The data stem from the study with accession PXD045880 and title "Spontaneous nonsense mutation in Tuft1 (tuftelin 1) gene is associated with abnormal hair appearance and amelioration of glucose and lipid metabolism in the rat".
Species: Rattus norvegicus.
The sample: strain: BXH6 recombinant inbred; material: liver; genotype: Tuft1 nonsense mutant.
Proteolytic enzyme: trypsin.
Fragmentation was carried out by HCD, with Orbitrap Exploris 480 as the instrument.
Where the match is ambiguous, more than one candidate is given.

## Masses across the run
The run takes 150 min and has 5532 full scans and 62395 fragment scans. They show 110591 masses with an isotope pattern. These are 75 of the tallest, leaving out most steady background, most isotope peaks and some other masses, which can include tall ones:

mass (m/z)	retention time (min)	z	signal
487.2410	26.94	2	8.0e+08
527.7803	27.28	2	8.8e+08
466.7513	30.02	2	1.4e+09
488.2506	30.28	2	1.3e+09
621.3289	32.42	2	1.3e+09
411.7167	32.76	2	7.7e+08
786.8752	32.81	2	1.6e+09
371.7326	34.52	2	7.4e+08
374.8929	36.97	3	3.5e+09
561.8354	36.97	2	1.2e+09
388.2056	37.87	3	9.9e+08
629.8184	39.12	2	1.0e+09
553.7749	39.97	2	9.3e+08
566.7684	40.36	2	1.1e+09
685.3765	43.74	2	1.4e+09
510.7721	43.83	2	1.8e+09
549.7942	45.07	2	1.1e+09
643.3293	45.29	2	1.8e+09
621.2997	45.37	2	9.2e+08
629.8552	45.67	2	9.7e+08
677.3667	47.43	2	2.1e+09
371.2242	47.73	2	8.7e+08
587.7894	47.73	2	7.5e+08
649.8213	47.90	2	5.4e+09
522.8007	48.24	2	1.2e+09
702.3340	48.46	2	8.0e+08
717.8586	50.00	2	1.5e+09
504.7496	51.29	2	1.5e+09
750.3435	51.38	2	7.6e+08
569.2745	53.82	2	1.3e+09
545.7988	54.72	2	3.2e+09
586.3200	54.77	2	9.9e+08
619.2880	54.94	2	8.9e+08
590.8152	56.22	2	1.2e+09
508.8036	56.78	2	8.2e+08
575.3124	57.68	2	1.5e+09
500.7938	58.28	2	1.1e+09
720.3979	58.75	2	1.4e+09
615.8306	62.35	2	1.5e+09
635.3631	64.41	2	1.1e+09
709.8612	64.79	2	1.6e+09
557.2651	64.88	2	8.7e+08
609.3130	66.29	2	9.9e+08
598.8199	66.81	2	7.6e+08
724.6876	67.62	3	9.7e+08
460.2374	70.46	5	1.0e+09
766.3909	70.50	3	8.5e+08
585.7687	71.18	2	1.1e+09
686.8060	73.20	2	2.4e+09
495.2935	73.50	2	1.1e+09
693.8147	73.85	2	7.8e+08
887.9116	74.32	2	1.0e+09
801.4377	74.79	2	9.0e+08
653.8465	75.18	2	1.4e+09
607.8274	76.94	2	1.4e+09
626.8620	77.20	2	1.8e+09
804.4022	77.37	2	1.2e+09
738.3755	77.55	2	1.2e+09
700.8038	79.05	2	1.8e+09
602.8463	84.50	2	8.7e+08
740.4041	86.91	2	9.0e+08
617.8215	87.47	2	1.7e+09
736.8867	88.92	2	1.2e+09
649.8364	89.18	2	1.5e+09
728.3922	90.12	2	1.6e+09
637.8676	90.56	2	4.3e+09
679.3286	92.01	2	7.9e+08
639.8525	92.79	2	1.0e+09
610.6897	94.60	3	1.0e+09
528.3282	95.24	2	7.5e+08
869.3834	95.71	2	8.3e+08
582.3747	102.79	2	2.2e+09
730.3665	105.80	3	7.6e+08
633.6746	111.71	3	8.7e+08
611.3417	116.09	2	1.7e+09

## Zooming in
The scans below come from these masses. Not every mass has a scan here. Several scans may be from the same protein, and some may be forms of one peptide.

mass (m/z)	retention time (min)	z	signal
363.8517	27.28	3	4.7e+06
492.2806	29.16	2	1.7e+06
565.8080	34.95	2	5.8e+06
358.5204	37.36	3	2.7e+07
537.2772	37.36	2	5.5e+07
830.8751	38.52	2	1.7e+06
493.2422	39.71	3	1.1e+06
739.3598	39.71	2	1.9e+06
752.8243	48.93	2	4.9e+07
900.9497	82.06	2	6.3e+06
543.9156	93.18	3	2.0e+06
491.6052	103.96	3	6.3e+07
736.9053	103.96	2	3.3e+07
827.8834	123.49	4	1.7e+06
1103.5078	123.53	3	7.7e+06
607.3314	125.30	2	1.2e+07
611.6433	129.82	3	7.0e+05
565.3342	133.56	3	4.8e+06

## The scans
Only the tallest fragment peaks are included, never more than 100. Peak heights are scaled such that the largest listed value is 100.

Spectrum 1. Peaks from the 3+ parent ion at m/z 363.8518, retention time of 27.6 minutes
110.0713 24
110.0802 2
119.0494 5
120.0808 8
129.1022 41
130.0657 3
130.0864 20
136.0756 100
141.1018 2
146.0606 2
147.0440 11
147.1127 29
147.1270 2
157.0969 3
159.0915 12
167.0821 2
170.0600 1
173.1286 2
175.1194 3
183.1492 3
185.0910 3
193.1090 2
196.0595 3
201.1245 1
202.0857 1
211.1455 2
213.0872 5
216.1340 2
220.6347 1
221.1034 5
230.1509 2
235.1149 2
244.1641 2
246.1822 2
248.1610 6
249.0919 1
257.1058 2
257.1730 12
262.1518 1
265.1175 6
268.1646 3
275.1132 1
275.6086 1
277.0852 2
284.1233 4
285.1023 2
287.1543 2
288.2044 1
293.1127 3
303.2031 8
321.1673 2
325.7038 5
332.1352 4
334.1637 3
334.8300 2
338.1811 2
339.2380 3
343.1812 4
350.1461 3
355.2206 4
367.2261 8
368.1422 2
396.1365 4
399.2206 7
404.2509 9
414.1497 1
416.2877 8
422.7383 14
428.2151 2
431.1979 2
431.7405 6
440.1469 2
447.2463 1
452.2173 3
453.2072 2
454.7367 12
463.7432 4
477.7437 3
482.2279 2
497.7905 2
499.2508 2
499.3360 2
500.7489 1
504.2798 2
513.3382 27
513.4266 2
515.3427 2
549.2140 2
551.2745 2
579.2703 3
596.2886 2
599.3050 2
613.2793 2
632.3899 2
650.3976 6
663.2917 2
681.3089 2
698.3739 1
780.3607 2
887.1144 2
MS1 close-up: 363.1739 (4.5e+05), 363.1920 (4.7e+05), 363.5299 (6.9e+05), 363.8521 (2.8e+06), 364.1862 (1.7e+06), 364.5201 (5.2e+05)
Explained peaks:
y1: 147.1127
y2: 246.1822
y3: 303.2031
y4: 416.2877
y5: 513.3382
y5++: 257.1730
y6: 650.3976
y6++: 325.7038
y7++: 399.2206
y8++: 463.7432
b2: 293.1127
b3: 440.1469
y1-H2O: 129.1022
y1-NH3: 130.0864
y8-CH4SO++: 431.7405
y8-H2O++: 454.7367
a2: 265.1175
GV internal: 157.0969
PL-CO internal: 183.1492
PL internal: 211.1455
EM[Oxidation]-CO internal: 249.0919
M[Oxidation]H-CO internal: 257.1058
PLG internal: 268.1646
EM[Oxidation] internal: 277.0852
M[Oxidation]H internal: 285.1023
H immonium: 110.0713
Y immonium: 136.0756
Peptide call: YEM[Oxidation]HPLGVK (0.99)

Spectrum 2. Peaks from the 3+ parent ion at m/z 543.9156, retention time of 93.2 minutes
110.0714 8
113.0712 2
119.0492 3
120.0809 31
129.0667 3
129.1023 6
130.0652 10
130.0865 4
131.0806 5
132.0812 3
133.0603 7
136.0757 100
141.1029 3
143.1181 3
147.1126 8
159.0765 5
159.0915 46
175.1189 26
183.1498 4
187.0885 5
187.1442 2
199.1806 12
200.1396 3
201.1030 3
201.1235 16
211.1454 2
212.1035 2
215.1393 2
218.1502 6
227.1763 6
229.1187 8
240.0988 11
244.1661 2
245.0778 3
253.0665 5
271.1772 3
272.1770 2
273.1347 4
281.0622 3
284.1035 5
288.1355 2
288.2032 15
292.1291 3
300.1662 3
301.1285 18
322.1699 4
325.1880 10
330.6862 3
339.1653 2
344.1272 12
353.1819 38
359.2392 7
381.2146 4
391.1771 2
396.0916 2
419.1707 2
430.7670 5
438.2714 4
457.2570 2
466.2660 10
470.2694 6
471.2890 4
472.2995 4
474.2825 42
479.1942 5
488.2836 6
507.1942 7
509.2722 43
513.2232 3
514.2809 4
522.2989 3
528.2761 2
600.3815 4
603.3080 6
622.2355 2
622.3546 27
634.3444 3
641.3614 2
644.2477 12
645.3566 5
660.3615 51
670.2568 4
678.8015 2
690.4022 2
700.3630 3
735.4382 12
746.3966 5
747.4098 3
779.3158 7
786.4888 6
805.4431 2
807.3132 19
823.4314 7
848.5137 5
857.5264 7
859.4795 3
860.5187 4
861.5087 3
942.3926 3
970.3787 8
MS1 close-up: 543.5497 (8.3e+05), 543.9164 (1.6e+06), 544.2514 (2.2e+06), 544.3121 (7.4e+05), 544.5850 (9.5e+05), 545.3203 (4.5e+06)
Explained peaks:
y1: 175.1189
y2: 288.2032
y3: 474.2825
y4: 660.3615
y4++: 330.6862
y5: 823.4314
b2: 301.1285
b5: 644.2477
b6: 807.3132
b7: 970.3787
y2-NH3: 271.1772
y3-NH3: 457.2570
y4-NH3++: 322.1699
a2: 273.1347
a6: 779.3158
PMD internal: 344.1272
PMDY internal: 507.1942
PMDYY internal: 670.2568
H immonium: 110.0714
Y immonium: 136.0757
W immonium: 159.0915
Peptide call: YHPMDYYWWLR (0.99)

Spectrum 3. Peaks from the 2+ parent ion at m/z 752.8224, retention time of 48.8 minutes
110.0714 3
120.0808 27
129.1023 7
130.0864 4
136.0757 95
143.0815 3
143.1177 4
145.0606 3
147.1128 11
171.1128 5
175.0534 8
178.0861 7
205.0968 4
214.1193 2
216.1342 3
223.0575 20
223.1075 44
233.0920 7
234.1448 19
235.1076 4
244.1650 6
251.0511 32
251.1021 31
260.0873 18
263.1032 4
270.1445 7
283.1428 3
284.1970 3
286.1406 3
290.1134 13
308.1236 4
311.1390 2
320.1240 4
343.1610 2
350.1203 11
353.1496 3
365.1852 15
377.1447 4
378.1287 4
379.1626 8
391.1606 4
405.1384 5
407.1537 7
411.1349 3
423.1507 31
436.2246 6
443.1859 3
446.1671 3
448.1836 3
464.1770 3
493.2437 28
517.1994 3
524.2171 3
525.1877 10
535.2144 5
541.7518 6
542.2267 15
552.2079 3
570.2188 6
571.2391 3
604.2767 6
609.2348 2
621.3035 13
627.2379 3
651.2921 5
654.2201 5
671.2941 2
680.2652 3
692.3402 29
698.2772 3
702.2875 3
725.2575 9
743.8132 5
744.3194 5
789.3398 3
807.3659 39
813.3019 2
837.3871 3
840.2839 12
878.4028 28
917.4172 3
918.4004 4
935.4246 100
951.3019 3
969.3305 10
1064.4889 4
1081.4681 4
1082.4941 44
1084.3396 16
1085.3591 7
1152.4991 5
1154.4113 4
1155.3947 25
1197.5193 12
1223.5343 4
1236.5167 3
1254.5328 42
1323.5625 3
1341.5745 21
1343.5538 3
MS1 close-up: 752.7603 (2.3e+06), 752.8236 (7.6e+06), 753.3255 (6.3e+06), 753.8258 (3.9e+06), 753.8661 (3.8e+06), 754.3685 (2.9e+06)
Explained peaks:
y1: 147.1128
y2: 234.1448
y3: 365.1852
y4: 436.2246
y5: 493.2437
y6: 621.3035
y7: 692.3402
y8: 807.3659
y9: 878.4028
y10: 935.4246
y11: 1082.4941
y11++: 541.7518
y12: 1197.5193
y13: 1254.5328
y14: 1341.5745
y14++: 671.2941
b2: 251.1021
b3: 308.1236
b4: 423.1507
b5: 570.2188
b6: 627.2379
b7: 698.2772
b8: 813.3019
y1-H2O: 129.1023
y1-NH3: 130.0864
y2-H2O: 216.1342
y6-NH3: 604.2767
y10-H2O: 917.4172
y10-NH3: 918.4004
y11-H2O: 1064.4889
y14-H2O: 1323.5625
b2-H2O: 233.0920
b3-H2O: 290.1134
b4-H2O: 405.1384
b5-H2O: 552.2079
b6-H2O: 609.2348
b7-H2O: 680.2652
a2: 223.1075
a5: 542.2267
precursor-H2O++: 743.8132
SG internal: 145.0606
FG internal: 205.0968
DF-CO internal: 235.1076
SGD internal: 260.0873
DF internal: 263.1032
GDF internal: 320.1240
GDFG internal: 377.1447
DFGA internal: 391.1606
SGDF internal: 407.1537
F immonium: 120.0808
Y immonium: 136.0757
precursor-H2O++ iso1: 744.3194
Peptide call: YSGDFGADAQGAMSK (0.99)

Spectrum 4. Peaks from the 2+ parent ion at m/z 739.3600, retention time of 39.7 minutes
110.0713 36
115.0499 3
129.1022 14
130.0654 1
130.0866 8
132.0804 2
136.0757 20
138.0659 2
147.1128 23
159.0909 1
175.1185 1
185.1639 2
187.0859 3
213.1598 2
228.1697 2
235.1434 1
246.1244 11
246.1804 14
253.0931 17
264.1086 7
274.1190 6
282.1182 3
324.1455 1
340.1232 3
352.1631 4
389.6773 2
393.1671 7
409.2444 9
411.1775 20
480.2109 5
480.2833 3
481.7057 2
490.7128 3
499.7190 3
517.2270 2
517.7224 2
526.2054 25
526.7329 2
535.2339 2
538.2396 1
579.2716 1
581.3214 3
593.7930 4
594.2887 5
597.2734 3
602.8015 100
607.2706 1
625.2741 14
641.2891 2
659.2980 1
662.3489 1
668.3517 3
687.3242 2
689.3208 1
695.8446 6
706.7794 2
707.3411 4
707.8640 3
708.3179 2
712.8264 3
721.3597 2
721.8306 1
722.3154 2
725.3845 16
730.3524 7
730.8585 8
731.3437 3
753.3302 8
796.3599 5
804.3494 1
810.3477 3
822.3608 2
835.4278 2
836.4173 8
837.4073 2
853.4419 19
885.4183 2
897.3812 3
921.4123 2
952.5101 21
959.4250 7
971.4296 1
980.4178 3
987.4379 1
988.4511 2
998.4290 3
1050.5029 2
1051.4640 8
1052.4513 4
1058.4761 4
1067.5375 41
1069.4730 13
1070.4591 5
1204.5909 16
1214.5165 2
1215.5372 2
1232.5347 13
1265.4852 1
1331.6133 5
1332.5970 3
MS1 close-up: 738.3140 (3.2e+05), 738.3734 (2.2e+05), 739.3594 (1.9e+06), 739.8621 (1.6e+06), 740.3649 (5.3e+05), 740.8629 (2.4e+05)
Explained peaks:
y1: 147.1128
y2: 246.1804
y3: 409.2444
y4: 480.2833
y5: 581.3214
y6: 668.3517
y7: 725.3845
y8: 853.4419
y9: 952.5101
y10: 1067.5375
y11: 1204.5909
y11++: 602.8015
y12++: 695.8446
b2: 274.1190
b3: 411.1775
b4: 526.2054
b5: 625.2741
b6: 753.3302
b7: 810.3477
b8: 897.3812
b9: 998.4290
b9++: 499.7190
b10: 1069.4730
b10++: 535.2339
b11: 1232.5347
b12: 1331.6133
y1-H2O: 129.1022
y1-NH3: 130.0866
y2-H2O: 228.1697
y8-H2O: 835.4278
y8-NH3: 836.4173
y10-NH3: 1050.5029
y11-H2O++: 593.7930
y11-NH3++: 594.2887
y12-NH3++: 687.3242
b3-H2O: 393.1671
b5-H2O: 607.2706
b9-H2O: 980.4178
b9-H2O++: 490.7128
b10-H2O: 1051.4640
b10-NH3: 1052.4513
b10-NH3++: 526.7329
b11-H2O: 1214.5165
a2: 246.1244
precursor-H2O++: 730.3524
HD internal: 253.0931
WH internal: 324.1455
HDV internal: 352.1631
WHDV internal: 538.2396
H immonium: 110.0713
Y immonium: 136.0757
W immonium: 159.0909
precursor-H2O++ iso1: 730.8585
Peptide call: SWHDVQGSTAYVK (0.99)

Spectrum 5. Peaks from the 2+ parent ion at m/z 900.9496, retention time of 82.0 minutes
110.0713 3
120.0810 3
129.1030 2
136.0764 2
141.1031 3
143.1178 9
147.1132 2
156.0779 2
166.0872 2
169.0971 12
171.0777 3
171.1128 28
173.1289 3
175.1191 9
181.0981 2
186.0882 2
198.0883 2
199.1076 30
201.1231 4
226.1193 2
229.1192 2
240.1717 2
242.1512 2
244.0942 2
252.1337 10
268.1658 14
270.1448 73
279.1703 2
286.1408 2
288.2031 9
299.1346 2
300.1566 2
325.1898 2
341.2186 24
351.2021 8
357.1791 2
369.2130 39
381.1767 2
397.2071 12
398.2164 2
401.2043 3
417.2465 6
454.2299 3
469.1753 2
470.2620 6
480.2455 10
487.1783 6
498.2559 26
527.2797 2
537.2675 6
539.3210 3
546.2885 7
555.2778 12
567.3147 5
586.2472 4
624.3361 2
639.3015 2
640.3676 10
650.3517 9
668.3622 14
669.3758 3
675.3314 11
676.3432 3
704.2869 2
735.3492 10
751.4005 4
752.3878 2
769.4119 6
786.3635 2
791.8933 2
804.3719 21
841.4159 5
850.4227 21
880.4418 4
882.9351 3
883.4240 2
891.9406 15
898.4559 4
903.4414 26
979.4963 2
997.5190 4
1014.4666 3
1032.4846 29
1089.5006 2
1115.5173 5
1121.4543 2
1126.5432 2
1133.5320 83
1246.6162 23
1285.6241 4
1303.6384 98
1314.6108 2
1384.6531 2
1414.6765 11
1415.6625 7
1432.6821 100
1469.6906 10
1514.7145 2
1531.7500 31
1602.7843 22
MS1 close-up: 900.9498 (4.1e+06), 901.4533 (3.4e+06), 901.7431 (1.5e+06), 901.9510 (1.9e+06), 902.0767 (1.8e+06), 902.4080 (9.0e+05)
Explained peaks:
y1: 175.1191
y2: 288.2031
y3: 417.2465
y4: 546.2885
y5: 675.3314
y6: 804.3719
y7: 903.4414
y8: 1032.4846
y9: 1133.5320
y10: 1246.6162
y11: 1303.6384
y12: 1432.6821
y13: 1531.7500
y14: 1602.7843
y15++: 850.4227
b2: 199.1076
b3: 270.1448
b4: 369.2130
b5: 498.2559
b6: 555.2778
b7: 668.3622
b8: 769.4119
b9: 898.4559
b10: 997.5190
b13: 1384.6531
y6-H2O: 786.3635
y8-H2O: 1014.4666
y9-H2O: 1115.5173
y11-H2O: 1285.6241
y12-H2O: 1414.6765
y12-NH3: 1415.6625
y13-NH3: 1514.7145
y15-H2O++: 841.4159
b2-H2O: 181.0981
b3-H2O: 252.1337
b4-H2O: 351.2021
b5-H2O: 480.2455
b6-H2O: 537.2675
b7-H2O: 650.3517
b8-H2O: 751.4005
b9-H2O: 880.4418
a2: 171.1128
a3: 242.1512
a4: 341.2186
a5: 470.2620
a6: 527.2797
a7: 640.3676
precursor-H2O++: 891.9406
PA-CO internal: 141.1031
PA internal: 169.0971
VE-CO internal: 201.1231
VE internal: 229.1192
PAV internal: 268.1658
VEG internal: 286.1408
AVE internal: 300.1566
AVEG internal: 357.1791
PAVE internal: 397.2071
EGLT internal: 401.2043
PAVEG internal: 454.2299
PAVEGL internal: 567.3147
Peptide call: TPAVEGLTEVEEEELR (0.99)

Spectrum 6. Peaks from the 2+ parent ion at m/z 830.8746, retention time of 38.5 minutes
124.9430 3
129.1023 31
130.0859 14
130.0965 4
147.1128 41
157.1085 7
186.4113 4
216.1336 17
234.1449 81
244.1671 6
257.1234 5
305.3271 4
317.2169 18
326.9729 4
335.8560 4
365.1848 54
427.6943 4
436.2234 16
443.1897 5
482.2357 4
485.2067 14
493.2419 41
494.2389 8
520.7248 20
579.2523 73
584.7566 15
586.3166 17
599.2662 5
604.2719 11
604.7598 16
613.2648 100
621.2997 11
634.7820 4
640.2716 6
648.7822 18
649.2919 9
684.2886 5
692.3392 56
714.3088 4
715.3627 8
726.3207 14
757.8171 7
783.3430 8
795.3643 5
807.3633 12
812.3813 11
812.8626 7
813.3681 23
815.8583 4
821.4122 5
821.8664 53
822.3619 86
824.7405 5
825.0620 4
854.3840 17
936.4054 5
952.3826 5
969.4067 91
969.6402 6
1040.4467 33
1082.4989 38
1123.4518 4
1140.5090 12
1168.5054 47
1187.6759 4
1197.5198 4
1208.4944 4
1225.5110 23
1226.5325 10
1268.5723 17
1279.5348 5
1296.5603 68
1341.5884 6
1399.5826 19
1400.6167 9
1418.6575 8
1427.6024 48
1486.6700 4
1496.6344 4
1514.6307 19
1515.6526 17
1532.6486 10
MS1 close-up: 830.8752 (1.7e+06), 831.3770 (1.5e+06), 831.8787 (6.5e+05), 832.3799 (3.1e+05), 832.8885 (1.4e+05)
Compared with scan 3, the neutral mass is about 156.10 Da heavier. Recurring here: that scan's y4, y5, y6, y7, y8, y11, y12 and y14. Shifted by that mass: scan 3's b4 to 579.2523 (b5 here), b5 to 726.3207 (b6 here), b6 to 783.3430 (b7 here), b7 to 854.3840 (b8 here), b8 to 969.4067 (b9 here).
Explained peaks:
y1: 147.1128
y2: 234.1449
y3: 365.1848
y4: 436.2234
y5: 493.2419
y6: 621.2997
y7: 692.3392
y8: 807.3633
y11: 1082.4989
y12: 1197.5198
y12++: 599.2662
y14: 1341.5884
b5: 579.2523
b6: 726.3207
b7: 783.3430
b8: 854.3840
b8++: 427.6943
b9: 969.4067
b9++: 485.2067
b10: 1040.4467
b10++: 520.7248
b11: 1168.5054
b11++: 584.7566
b12: 1225.5110
b12++: 613.2648
b13: 1296.5603
b13++: 648.7822
b14: 1427.6024
b14++: 714.3088
b15: 1514.6307
b15++: 757.8171
y1-H2O: 129.1023
y1-NH3: 130.0859
y2-H2O: 216.1336
y6-NH3: 604.2719
b9-NH3: 952.3826
b12-NH3: 1208.4944
b12-NH3++: 604.7598
b13-NH3: 1279.5348
b13-NH3++: 640.2716
b15-H2O: 1496.6344
a11: 1140.5090
a13: 1268.5723
precursor-H2O++: 821.8664
precursor-NH3++: 822.3619
AQG internal: 257.1234
Peptide call: RYSGDFGADAQGAMSK (0.99)

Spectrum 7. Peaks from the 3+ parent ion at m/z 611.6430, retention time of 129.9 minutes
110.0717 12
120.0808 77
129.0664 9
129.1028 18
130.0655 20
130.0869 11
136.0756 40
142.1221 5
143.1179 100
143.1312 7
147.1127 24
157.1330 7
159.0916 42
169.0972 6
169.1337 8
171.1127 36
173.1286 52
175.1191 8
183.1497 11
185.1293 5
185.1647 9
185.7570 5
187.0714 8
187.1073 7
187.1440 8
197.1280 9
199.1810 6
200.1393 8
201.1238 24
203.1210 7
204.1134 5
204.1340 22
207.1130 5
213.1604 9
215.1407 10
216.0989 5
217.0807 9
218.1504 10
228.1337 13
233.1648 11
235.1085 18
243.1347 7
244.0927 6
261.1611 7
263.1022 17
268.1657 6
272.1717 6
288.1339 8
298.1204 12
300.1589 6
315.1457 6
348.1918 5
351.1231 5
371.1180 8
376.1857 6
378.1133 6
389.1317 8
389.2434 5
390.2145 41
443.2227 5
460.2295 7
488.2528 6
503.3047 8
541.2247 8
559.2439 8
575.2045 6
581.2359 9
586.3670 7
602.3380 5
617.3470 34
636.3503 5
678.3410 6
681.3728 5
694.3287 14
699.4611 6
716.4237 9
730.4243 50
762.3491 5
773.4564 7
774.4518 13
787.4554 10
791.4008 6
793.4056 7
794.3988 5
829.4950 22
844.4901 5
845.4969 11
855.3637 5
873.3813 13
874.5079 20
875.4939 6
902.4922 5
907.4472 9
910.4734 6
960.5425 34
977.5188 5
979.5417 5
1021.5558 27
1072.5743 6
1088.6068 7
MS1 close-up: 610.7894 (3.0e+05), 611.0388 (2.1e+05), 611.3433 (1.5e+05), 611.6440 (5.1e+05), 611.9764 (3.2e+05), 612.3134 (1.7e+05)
Explained peaks:
y1: 147.1127
y2: 204.1340
y3: 390.2145
y4: 503.3047
y5: 617.3470
y6: 730.4243
y7: 829.4950
y8: 960.5425
y9: 1088.6068
b2: 171.1127
b6: 559.2439
b8: 873.3813
y1-H2O: 129.1028
y1-NH3: 130.0869
y2-NH3: 187.1073
b6-H2O: 541.2247
b8-H2O: 855.3637
a2: 143.1179
SDGE internal: 389.1317
W immonium: 159.0916
Peptide call: GLSDGEWQMVLNIWGK (0.99)

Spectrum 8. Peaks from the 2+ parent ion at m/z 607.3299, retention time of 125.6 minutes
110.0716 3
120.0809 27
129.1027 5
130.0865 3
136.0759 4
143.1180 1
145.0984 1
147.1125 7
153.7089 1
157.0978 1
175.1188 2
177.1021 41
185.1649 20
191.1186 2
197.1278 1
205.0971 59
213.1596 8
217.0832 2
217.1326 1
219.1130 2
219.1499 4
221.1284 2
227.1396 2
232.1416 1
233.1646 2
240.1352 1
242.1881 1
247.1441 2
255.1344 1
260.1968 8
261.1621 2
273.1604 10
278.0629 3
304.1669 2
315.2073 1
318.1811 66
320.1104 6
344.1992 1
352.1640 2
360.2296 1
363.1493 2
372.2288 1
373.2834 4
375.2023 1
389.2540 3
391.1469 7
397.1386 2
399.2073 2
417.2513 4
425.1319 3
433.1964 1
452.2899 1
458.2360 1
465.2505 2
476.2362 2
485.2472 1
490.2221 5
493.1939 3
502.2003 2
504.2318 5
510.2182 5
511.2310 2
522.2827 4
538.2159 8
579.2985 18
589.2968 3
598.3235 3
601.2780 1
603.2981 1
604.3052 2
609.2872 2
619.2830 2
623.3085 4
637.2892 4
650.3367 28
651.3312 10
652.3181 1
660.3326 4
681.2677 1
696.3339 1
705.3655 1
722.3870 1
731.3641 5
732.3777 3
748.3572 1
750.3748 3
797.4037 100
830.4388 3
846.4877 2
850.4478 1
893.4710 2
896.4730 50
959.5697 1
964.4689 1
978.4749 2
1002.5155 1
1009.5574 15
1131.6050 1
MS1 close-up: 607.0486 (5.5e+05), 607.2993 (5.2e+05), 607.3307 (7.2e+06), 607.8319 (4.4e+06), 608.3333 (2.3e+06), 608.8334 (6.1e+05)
Explained peaks:
y1: 147.1125
y2: 260.1968
y3: 373.2834
y4: 522.2827
y5: 579.2985
y6: 650.3367
y7: 797.4037
y7++: 399.2073
y8: 896.4730
y9: 1009.5574
b2: 205.0971
b3: 318.1811
b4: 417.2513
y1-H2O: 129.1027
y1-NH3: 130.0865
y2-H2O: 242.1881
a2: 177.1021
a4: 389.2540
precursor-H2O++: 598.3235
LV-CO internal: 185.1649
FA-CO internal: 191.1186
LV internal: 213.1596
FA internal: 219.1130
VF-CO internal: 219.1499
FL-CO internal: 233.1646
VF internal: 247.1441
FL internal: 261.1621
AGC[Methylthio] internal: 278.0629
GC[Methylthio]L internal: 320.1104
FLV internal: 360.2296
VFAG internal: 375.2023
AGC[Methylthio]L internal: 391.1469
FAGC[Methylthio] internal: 425.1319
GC[Methylthio]LL internal: 433.1964
F immonium: 120.0809
Peptide call: GFLVFAGC[Methylthio]LLK (0.99)

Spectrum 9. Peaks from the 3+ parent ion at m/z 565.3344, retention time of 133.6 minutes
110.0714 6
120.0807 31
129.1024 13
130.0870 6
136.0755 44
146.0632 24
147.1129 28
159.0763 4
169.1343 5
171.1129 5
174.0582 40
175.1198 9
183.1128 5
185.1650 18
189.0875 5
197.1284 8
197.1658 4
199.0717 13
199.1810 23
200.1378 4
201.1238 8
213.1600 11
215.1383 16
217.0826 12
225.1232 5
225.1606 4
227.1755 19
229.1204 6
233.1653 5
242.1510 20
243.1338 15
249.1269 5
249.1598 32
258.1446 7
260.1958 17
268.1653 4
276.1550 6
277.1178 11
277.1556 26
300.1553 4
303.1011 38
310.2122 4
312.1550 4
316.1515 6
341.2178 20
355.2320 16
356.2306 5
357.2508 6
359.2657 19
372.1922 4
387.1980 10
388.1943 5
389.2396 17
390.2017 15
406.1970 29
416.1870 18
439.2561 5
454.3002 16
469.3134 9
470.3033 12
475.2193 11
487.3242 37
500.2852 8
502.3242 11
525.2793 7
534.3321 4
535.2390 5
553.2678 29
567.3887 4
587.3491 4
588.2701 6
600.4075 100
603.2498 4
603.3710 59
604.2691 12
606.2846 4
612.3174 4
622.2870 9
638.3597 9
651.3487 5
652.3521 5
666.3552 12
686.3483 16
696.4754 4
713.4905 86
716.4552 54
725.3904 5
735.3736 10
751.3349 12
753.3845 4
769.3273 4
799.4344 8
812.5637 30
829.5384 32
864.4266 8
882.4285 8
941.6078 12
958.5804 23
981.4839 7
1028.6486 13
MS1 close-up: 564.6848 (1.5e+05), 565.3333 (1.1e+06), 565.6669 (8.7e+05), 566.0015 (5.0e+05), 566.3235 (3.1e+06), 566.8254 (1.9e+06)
Explained peaks:
y1: 147.1129
y2: 260.1958
y3: 359.2657
y4: 487.3242
y5: 600.4075
y6: 713.4905
y6++: 357.2508
y7: 812.5637
y8: 941.6078
y9: 1028.6486
b2: 277.1556
b3: 406.1970
b4: 553.2678
b5: 666.3552
b6: 753.3845
b7: 882.4285
b8: 981.4839
y1-H2O: 129.1024
y1-NH3: 130.0870
y4-H2O: 469.3134
y4-NH3: 470.3033
y6-NH3: 696.4754
b3-H2O: 388.1943
b6-H2O: 735.3736
b7-H2O: 864.4266
a2: 249.1598
a5: 638.3597
a6: 725.3904
IS-H2O internal: 183.1128
VI-CO internal: 185.1650
SE-CO internal: 189.0875
SE-H2O internal: 199.0717
II-CO internal: 199.1810
IS internal: 201.1238
VI internal: 213.1600
LE-CO internal: 215.1383
SE internal: 217.0826
LE-H2O internal: 225.1232
II internal: 227.1755
EV internal: 229.1204
IQ internal: 242.1510
LE internal: 243.1338
EF internal: 277.1178
SEV internal: 316.1515
IQV internal: 341.2178
LEF-H2O internal: 372.1922
LEF internal: 390.2017
VIIQ internal: 454.3002
F immonium: 120.0807
Y immonium: 136.0755
Peptide call: YLEFISEVIIQVLK (0.99)

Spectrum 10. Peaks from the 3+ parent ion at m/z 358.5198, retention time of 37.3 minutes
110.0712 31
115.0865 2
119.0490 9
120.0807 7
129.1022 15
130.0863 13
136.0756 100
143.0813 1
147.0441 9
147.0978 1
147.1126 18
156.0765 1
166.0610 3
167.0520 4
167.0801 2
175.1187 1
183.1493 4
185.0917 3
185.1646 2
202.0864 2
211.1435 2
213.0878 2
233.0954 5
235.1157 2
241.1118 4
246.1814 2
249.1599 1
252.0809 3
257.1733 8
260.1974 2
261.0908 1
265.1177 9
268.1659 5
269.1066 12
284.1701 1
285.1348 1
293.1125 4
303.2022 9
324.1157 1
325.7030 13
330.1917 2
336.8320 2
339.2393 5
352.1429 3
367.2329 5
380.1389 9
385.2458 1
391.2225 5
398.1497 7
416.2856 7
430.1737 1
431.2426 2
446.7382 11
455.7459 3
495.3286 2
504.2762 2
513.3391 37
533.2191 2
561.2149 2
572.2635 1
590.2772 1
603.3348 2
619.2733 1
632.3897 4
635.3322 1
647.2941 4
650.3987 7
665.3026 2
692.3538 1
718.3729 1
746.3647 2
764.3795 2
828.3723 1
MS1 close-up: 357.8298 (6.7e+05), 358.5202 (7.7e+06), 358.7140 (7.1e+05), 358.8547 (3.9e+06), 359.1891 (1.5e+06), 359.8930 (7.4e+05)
Compared with scan 1, this peptide measures about 16.00 Da lighter. Shared peaks include scan 1's y1, y2, y3, y4, y5, y5++, y6 and y6++. Moved by the same mass, divided by the ion's charge: scan 1's y7++ to 391.2225, y8++ to 455.7459.
Explained peaks:
y1: 147.1126
y2: 246.1814
y3: 303.2022
y4: 416.2856
y5: 513.3391
y5++: 257.1733
y6: 650.3987
y6++: 325.7030
y7++: 391.2225
y8++: 455.7459
b2: 293.1125
b4: 561.2149
b7: 828.3723
y1-H2O: 129.1022
y1-NH3: 130.0863
y8-H2O++: 446.7382
a2: 265.1177
a4: 533.2191
PL-CO internal: 183.1493
PL internal: 211.1435
EM-CO internal: 233.0954
MH-CO internal: 241.1118
EM internal: 261.0908
PLG internal: 268.1659
MH internal: 269.1066
PLGV internal: 367.2329
EMH-H2O internal: 380.1389
EMH internal: 398.1497
H immonium: 110.0712
Y immonium: 136.0756
Peptide call: YEMHPLGVK (0.99)

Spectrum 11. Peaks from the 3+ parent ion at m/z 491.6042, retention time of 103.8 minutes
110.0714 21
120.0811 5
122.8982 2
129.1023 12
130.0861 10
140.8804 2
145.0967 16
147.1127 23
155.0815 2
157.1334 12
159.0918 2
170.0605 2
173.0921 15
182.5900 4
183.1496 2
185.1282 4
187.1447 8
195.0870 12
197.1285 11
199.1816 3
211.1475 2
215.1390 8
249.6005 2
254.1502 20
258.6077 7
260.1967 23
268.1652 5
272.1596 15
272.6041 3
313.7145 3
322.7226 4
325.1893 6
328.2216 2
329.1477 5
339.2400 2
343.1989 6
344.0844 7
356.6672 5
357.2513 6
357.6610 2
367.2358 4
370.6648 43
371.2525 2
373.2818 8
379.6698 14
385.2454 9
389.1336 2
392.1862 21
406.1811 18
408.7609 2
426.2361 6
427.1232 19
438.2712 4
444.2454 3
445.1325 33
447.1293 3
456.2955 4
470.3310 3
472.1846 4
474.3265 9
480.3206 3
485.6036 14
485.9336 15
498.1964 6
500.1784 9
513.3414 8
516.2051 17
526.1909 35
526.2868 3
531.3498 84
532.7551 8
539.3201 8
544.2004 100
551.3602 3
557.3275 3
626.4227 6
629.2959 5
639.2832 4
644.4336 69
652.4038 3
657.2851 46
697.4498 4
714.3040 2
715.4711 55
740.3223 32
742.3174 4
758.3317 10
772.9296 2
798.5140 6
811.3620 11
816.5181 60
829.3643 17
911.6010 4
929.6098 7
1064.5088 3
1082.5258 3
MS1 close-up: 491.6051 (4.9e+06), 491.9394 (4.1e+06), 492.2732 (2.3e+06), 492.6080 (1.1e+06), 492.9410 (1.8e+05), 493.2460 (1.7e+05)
Explained peaks:
y1: 147.1127
y2: 260.1967
y3: 373.2818
y3++: 187.1447
y4: 474.3265
y5: 531.3498
y6: 644.4336
y6++: 322.7226
y7: 715.4711
y8: 816.5181
y8++: 408.7609
y9: 929.6098
b2: 195.0870
b3: 344.0844
b4: 445.1325
b5: 544.2004
b5++: 272.6041
b6: 657.2851
b6++: 329.1477
b7: 758.3317
b7++: 379.6698
b8: 829.3643
y1-H2O: 129.1023
y1-NH3: 130.0861
y5-H2O: 513.3414
y6-H2O: 626.4227
y6-H2O++: 313.7145
y8-H2O: 798.5140
y9-H2O++: 456.2955
b4-H2O: 427.1232
b5-H2O: 526.1909
b7-H2O: 740.3223
b7-H2O++: 370.6648
b8-H2O: 811.3620
b8-H2O++: 406.1811
a5: 516.2051
precursor-H2O+++: 485.6036
TA-CO internal: 145.0967
TA-H2O internal: 155.0815
AL-CO internal: 157.1334
TA internal: 173.0921
AL internal: 185.1282
LT-H2O internal: 197.1285
LT internal: 215.1390
LGT-H2O internal: 254.1502
LGT internal: 272.1596
TIL internal: 328.2216
TALG internal: 343.1989
VLTA internal: 385.2454
H immonium: 110.0714
precursor-H2O+++ iso1: 485.9336
Peptide call: HGC[Methylthio]TVLTALGTILK (0.99)

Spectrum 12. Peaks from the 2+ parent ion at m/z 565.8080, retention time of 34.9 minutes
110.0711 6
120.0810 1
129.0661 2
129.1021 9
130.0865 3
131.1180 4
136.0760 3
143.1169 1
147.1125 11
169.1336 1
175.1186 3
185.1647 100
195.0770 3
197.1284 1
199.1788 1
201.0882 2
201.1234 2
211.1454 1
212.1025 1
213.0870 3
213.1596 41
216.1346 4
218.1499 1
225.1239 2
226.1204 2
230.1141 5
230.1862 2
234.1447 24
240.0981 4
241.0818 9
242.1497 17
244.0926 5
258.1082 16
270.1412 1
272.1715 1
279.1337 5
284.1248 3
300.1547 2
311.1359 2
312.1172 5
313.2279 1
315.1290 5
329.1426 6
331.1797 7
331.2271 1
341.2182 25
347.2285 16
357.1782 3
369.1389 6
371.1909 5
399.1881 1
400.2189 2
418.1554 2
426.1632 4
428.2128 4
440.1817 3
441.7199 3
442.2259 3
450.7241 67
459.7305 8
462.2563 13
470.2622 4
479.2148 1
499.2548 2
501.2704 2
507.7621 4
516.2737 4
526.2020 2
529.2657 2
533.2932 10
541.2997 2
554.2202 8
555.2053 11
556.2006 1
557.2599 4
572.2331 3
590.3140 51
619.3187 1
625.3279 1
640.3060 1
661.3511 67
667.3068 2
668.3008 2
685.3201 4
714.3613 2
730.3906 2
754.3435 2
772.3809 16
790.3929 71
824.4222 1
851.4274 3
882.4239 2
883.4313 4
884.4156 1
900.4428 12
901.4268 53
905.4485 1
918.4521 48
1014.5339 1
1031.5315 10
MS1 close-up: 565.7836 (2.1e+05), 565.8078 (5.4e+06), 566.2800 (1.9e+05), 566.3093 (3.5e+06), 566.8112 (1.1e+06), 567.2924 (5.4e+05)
Explained peaks:
y1: 147.1125
y2: 234.1447
y3: 347.2285
y4: 462.2563
y5: 533.2932
y6: 590.3140
y7: 661.3511
y7++: 331.1797
y8: 790.3929
y9: 918.4521
y9++: 459.7305
y10: 1031.5315
y10++: 516.2737
b2: 213.1596
b3: 341.2182
b4: 470.2622
b5: 541.2997
y1-H2O: 129.1021
y1-NH3: 130.0865
y2-H2O: 216.1346
y8-H2O: 772.3809
y9-H2O: 900.4428
y9-NH3: 901.4268
y9-H2O++: 450.7241
y10-NH3++: 507.7621
a2: 185.1647
AG internal: 129.0661
EA internal: 201.0882
IS internal: 201.1234
QE-CO internal: 230.1141
QE-H2O internal: 240.0981
LQ internal: 242.1497
GAD internal: 244.0926
QE internal: 258.1082
ADI internal: 300.1547
QEA-H2O internal: 311.1359
AGAD internal: 315.1290
QEA internal: 329.1426
GADI internal: 357.1782
LQE internal: 371.1909
LQEA internal: 442.2259
Peptide call: VLQEAGADISK (0.99)

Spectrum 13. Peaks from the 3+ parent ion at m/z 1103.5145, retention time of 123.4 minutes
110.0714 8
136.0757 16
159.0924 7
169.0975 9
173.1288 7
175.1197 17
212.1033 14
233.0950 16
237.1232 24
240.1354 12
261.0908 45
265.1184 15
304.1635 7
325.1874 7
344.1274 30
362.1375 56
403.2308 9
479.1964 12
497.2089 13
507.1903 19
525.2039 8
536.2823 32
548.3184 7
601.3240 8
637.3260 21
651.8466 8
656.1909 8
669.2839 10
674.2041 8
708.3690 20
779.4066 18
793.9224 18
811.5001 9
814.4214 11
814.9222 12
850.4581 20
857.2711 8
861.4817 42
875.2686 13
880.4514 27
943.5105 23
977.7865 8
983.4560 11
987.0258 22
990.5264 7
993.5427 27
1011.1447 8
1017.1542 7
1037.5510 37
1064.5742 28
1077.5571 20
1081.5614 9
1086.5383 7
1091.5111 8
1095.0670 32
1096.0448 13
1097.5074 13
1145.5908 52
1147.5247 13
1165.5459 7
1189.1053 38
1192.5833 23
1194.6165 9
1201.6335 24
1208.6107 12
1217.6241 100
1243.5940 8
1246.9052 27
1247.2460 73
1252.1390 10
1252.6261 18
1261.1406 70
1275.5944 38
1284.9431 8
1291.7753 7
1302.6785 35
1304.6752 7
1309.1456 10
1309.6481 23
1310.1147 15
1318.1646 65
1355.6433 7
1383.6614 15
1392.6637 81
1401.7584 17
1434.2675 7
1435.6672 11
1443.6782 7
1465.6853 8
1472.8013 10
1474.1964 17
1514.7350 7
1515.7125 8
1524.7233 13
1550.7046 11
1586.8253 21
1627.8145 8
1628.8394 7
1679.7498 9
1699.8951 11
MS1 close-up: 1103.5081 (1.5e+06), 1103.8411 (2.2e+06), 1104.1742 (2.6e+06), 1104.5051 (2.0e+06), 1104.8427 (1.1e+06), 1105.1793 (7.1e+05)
Explained peaks:
y1: 175.1197
y4: 536.2823
y5: 637.3260
y6: 708.3690
y7: 779.4066
y8: 880.4514
y9: 993.5427
y10: 1064.5742
y11: 1201.6335
y11++: 601.3240
y12: 1302.6785
y12++: 651.8466
y13: 1401.7584
y14: 1472.8013
y15: 1586.8253
y15++: 793.9224
y16: 1699.8951
y16++: 850.4581
y18++: 943.5105
y19++: 987.0258
y20++: 1037.5510
y21++: 1095.0670
y22++: 1145.5908
y23++: 1189.1053
y24++: 1217.6241
y25++: 1261.1406
y26++: 1318.1646
y27++: 1392.6637
y28++: 1474.1964
y29++: 1524.7233
b2: 261.0908
b3: 362.1375
b4: 525.2039
b5: 674.2041
b7: 875.2686
y21-NH3++: 1086.5383
y24-H2O++: 1208.6107
y25-H2O++: 1252.1390
y25-NH3++: 1252.6261
y26-H2O++: 1309.1456
y26-NH3++: 1309.6481
y27-H2O++: 1383.6614
y28-NH3++: 1465.6853
y29-H2O++: 1515.7125
b3-H2O: 344.1274
b4-H2O: 507.1903
b5-H2O: 656.1909
b7-H2O: 857.2711
a2: 233.0950
a4: 497.2089
precursor-H2O+++: 1097.5074
TY-CO internal: 237.1232
TY internal: 265.1184
H immonium: 110.0714
Y immonium: 136.0757
Peptide call: METYC[Methylthio]NSGSTDTSSVINAVTHALTAATPYTR (0.90)

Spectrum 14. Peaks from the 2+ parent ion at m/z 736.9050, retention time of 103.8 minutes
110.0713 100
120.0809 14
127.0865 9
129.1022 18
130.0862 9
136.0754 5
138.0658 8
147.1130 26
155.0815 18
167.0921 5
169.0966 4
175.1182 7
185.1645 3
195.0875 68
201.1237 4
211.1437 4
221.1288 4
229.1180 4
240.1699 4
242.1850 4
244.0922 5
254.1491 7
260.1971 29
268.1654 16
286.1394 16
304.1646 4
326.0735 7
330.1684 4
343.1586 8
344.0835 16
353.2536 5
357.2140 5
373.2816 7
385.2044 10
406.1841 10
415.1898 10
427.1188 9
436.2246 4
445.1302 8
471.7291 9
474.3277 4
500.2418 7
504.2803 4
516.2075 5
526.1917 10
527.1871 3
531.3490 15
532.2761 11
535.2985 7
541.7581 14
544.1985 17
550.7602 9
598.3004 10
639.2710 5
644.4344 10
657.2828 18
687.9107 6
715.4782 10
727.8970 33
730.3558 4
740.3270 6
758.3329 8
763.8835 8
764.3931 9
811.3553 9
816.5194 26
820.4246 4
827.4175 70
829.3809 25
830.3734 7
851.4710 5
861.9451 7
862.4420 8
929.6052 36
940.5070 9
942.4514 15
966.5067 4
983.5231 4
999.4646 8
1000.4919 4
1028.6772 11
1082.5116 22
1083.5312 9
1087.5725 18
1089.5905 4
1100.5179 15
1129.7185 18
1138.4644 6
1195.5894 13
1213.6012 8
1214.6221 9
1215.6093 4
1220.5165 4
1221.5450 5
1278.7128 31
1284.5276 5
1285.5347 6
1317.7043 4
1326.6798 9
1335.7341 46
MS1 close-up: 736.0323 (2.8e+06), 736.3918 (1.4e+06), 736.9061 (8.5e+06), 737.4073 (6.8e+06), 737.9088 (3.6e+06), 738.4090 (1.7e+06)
Same neutral mass as scan 11, at another charge and at about the same time. Shared peaks include that scan's y2, y3, y4, y5, y6, y7, y8 and y9.
Explained peaks:
y1: 147.1130
y2: 260.1971
y3: 373.2816
y4: 474.3277
y5: 531.3490
y6: 644.4344
y7: 715.4782
y8: 816.5194
y9: 929.6052
y10: 1028.6772
y11: 1129.7185
y12: 1278.7128
y13: 1335.7341
b2: 195.0875
b3: 344.0835
b4: 445.1302
b5: 544.1985
b6: 657.2828
b7: 758.3329
b8: 829.3809
b8++: 415.1898
b9: 942.4514
b9++: 471.7291
b10: 999.4646
b10++: 500.2418
b11: 1100.5179
b11++: 550.7602
b12: 1213.6012
b13: 1326.6798
y1-H2O: 129.1022
y1-NH3: 130.0862
y2-H2O: 242.1850
y13-H2O: 1317.7043
b3-H2O: 326.0735
b4-H2O: 427.1188
b5-H2O: 526.1917
b6-H2O: 639.2710
b7-H2O: 740.3270
b8-H2O: 811.3553
b8-H2O++: 406.1841
b11-H2O: 1082.5116
b11-H2O++: 541.7581
b12-H2O: 1195.5894
b12-H2O++: 598.3004
a2: 167.0921
a5: 516.2075
precursor-H2O++: 727.8970
TV internal: 201.1237
H immonium: 110.0713
Peptide call: HGC[Methylthio]TVLTALGTILK (0.99)

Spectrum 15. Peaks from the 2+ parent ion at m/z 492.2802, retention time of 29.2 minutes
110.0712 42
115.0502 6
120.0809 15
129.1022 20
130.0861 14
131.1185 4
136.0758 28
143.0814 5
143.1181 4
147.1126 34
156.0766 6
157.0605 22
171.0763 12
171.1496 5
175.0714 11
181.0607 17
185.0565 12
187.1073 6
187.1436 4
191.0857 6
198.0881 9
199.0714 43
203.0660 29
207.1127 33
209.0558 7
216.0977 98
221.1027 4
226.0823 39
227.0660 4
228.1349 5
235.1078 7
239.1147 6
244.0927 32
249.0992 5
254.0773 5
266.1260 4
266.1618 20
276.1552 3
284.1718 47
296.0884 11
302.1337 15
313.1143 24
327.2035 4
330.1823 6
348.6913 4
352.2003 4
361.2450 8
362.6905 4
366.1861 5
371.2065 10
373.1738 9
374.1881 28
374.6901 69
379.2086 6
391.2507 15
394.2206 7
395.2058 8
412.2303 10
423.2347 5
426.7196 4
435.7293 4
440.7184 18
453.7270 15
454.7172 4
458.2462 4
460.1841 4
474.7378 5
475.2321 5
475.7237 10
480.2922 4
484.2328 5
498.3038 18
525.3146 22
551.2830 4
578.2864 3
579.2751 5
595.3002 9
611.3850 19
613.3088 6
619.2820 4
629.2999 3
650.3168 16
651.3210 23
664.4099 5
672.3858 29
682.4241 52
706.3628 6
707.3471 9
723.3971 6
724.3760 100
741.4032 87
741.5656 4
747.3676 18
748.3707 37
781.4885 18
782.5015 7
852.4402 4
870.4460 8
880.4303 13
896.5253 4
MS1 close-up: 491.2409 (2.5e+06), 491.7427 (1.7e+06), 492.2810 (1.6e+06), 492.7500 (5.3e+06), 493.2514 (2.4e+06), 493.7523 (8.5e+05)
Explained peaks:
y1: 147.1126
y3: 361.2450
y4: 498.3038
y5: 611.3850
y6: 682.4241
y7: 781.4885
y7++: 391.2507
y8: 896.5253
b2: 203.0660
b3: 302.1337
b4: 373.1738
b7: 724.3760
b7++: 362.6905
y1-H2O: 129.1022
y1-NH3: 130.0861
y4-H2O: 480.2922
y6-H2O: 664.4099
b2-H2O: 185.0565
b7-H2O: 706.3628
a2: 175.0714
IHT internal: 352.2003
AIHT internal: 423.2347
H immonium: 110.0712
Peptide call: SDVAIHTLK (0.99)

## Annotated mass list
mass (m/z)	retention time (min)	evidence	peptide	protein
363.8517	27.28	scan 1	YEM[Oxidation]HPLGVK	Bdh1
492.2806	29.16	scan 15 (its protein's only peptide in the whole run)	SDVAIHTLK	Itfg1 (rests on one peptide)
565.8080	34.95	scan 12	VLQEAGADISK	Pter
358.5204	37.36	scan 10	YEMHPLGVK	Bdh1
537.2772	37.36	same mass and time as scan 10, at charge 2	YEMHPLGVK	Bdh1
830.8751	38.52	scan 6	RYSGDFGADAQGAMSK	Mb
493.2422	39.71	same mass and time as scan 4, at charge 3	SWHDVQGSTAYVK	Tpd52l2
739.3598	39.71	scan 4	SWHDVQGSTAYVK	Tpd52l2
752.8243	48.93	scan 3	YSGDFGADAQGAMSK	Mb
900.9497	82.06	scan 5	TPAVEGLTEVEEEELR	Tpd52l2
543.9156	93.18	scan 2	YHPMDYYWWLR	Bdh1
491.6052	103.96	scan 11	HGC[Methylthio]TVLTALGTILK	Mb
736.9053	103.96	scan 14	HGC[Methylthio]TVLTALGTILK	Mb
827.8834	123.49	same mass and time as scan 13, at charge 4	METYC[Methylthio]NSGSTDTSSVINAVTHALTAATPYTR	Bdh1
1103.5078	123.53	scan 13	METYC[Methylthio]NSGSTDTSSVINAVTHALTAATPYTR	Bdh1
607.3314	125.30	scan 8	GFLVFAGC[Methylthio]LLK	Bdh1
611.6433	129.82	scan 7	GLSDGEWQMVLNIWGK	Mb
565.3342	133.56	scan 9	YLEFISEVIIQVLK	Mb

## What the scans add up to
- Scans 1, 2, 8, 10 and 13: 4 peptides of D-beta-hydroxybutyrate dehydrogenase, mitochondrial (Bdh1, P29147). These scans cover residues 79-89, 224-232 and 284-325 of its 343 residues.
- Scans 3, 6, 7, 9, 11 and 14: 5 peptides of Myoglobin (Mb, Q9QZ76). These scans cover residues 2-17, 65-78, 104-117 and 119-134 of its 154 residues.
- Scans 4 and 5: 2 peptides of Tumor protein D54 (Tpd52l2, Q6PCT3). These scans cover residues 35-50 and 96-108 of its 220 residues.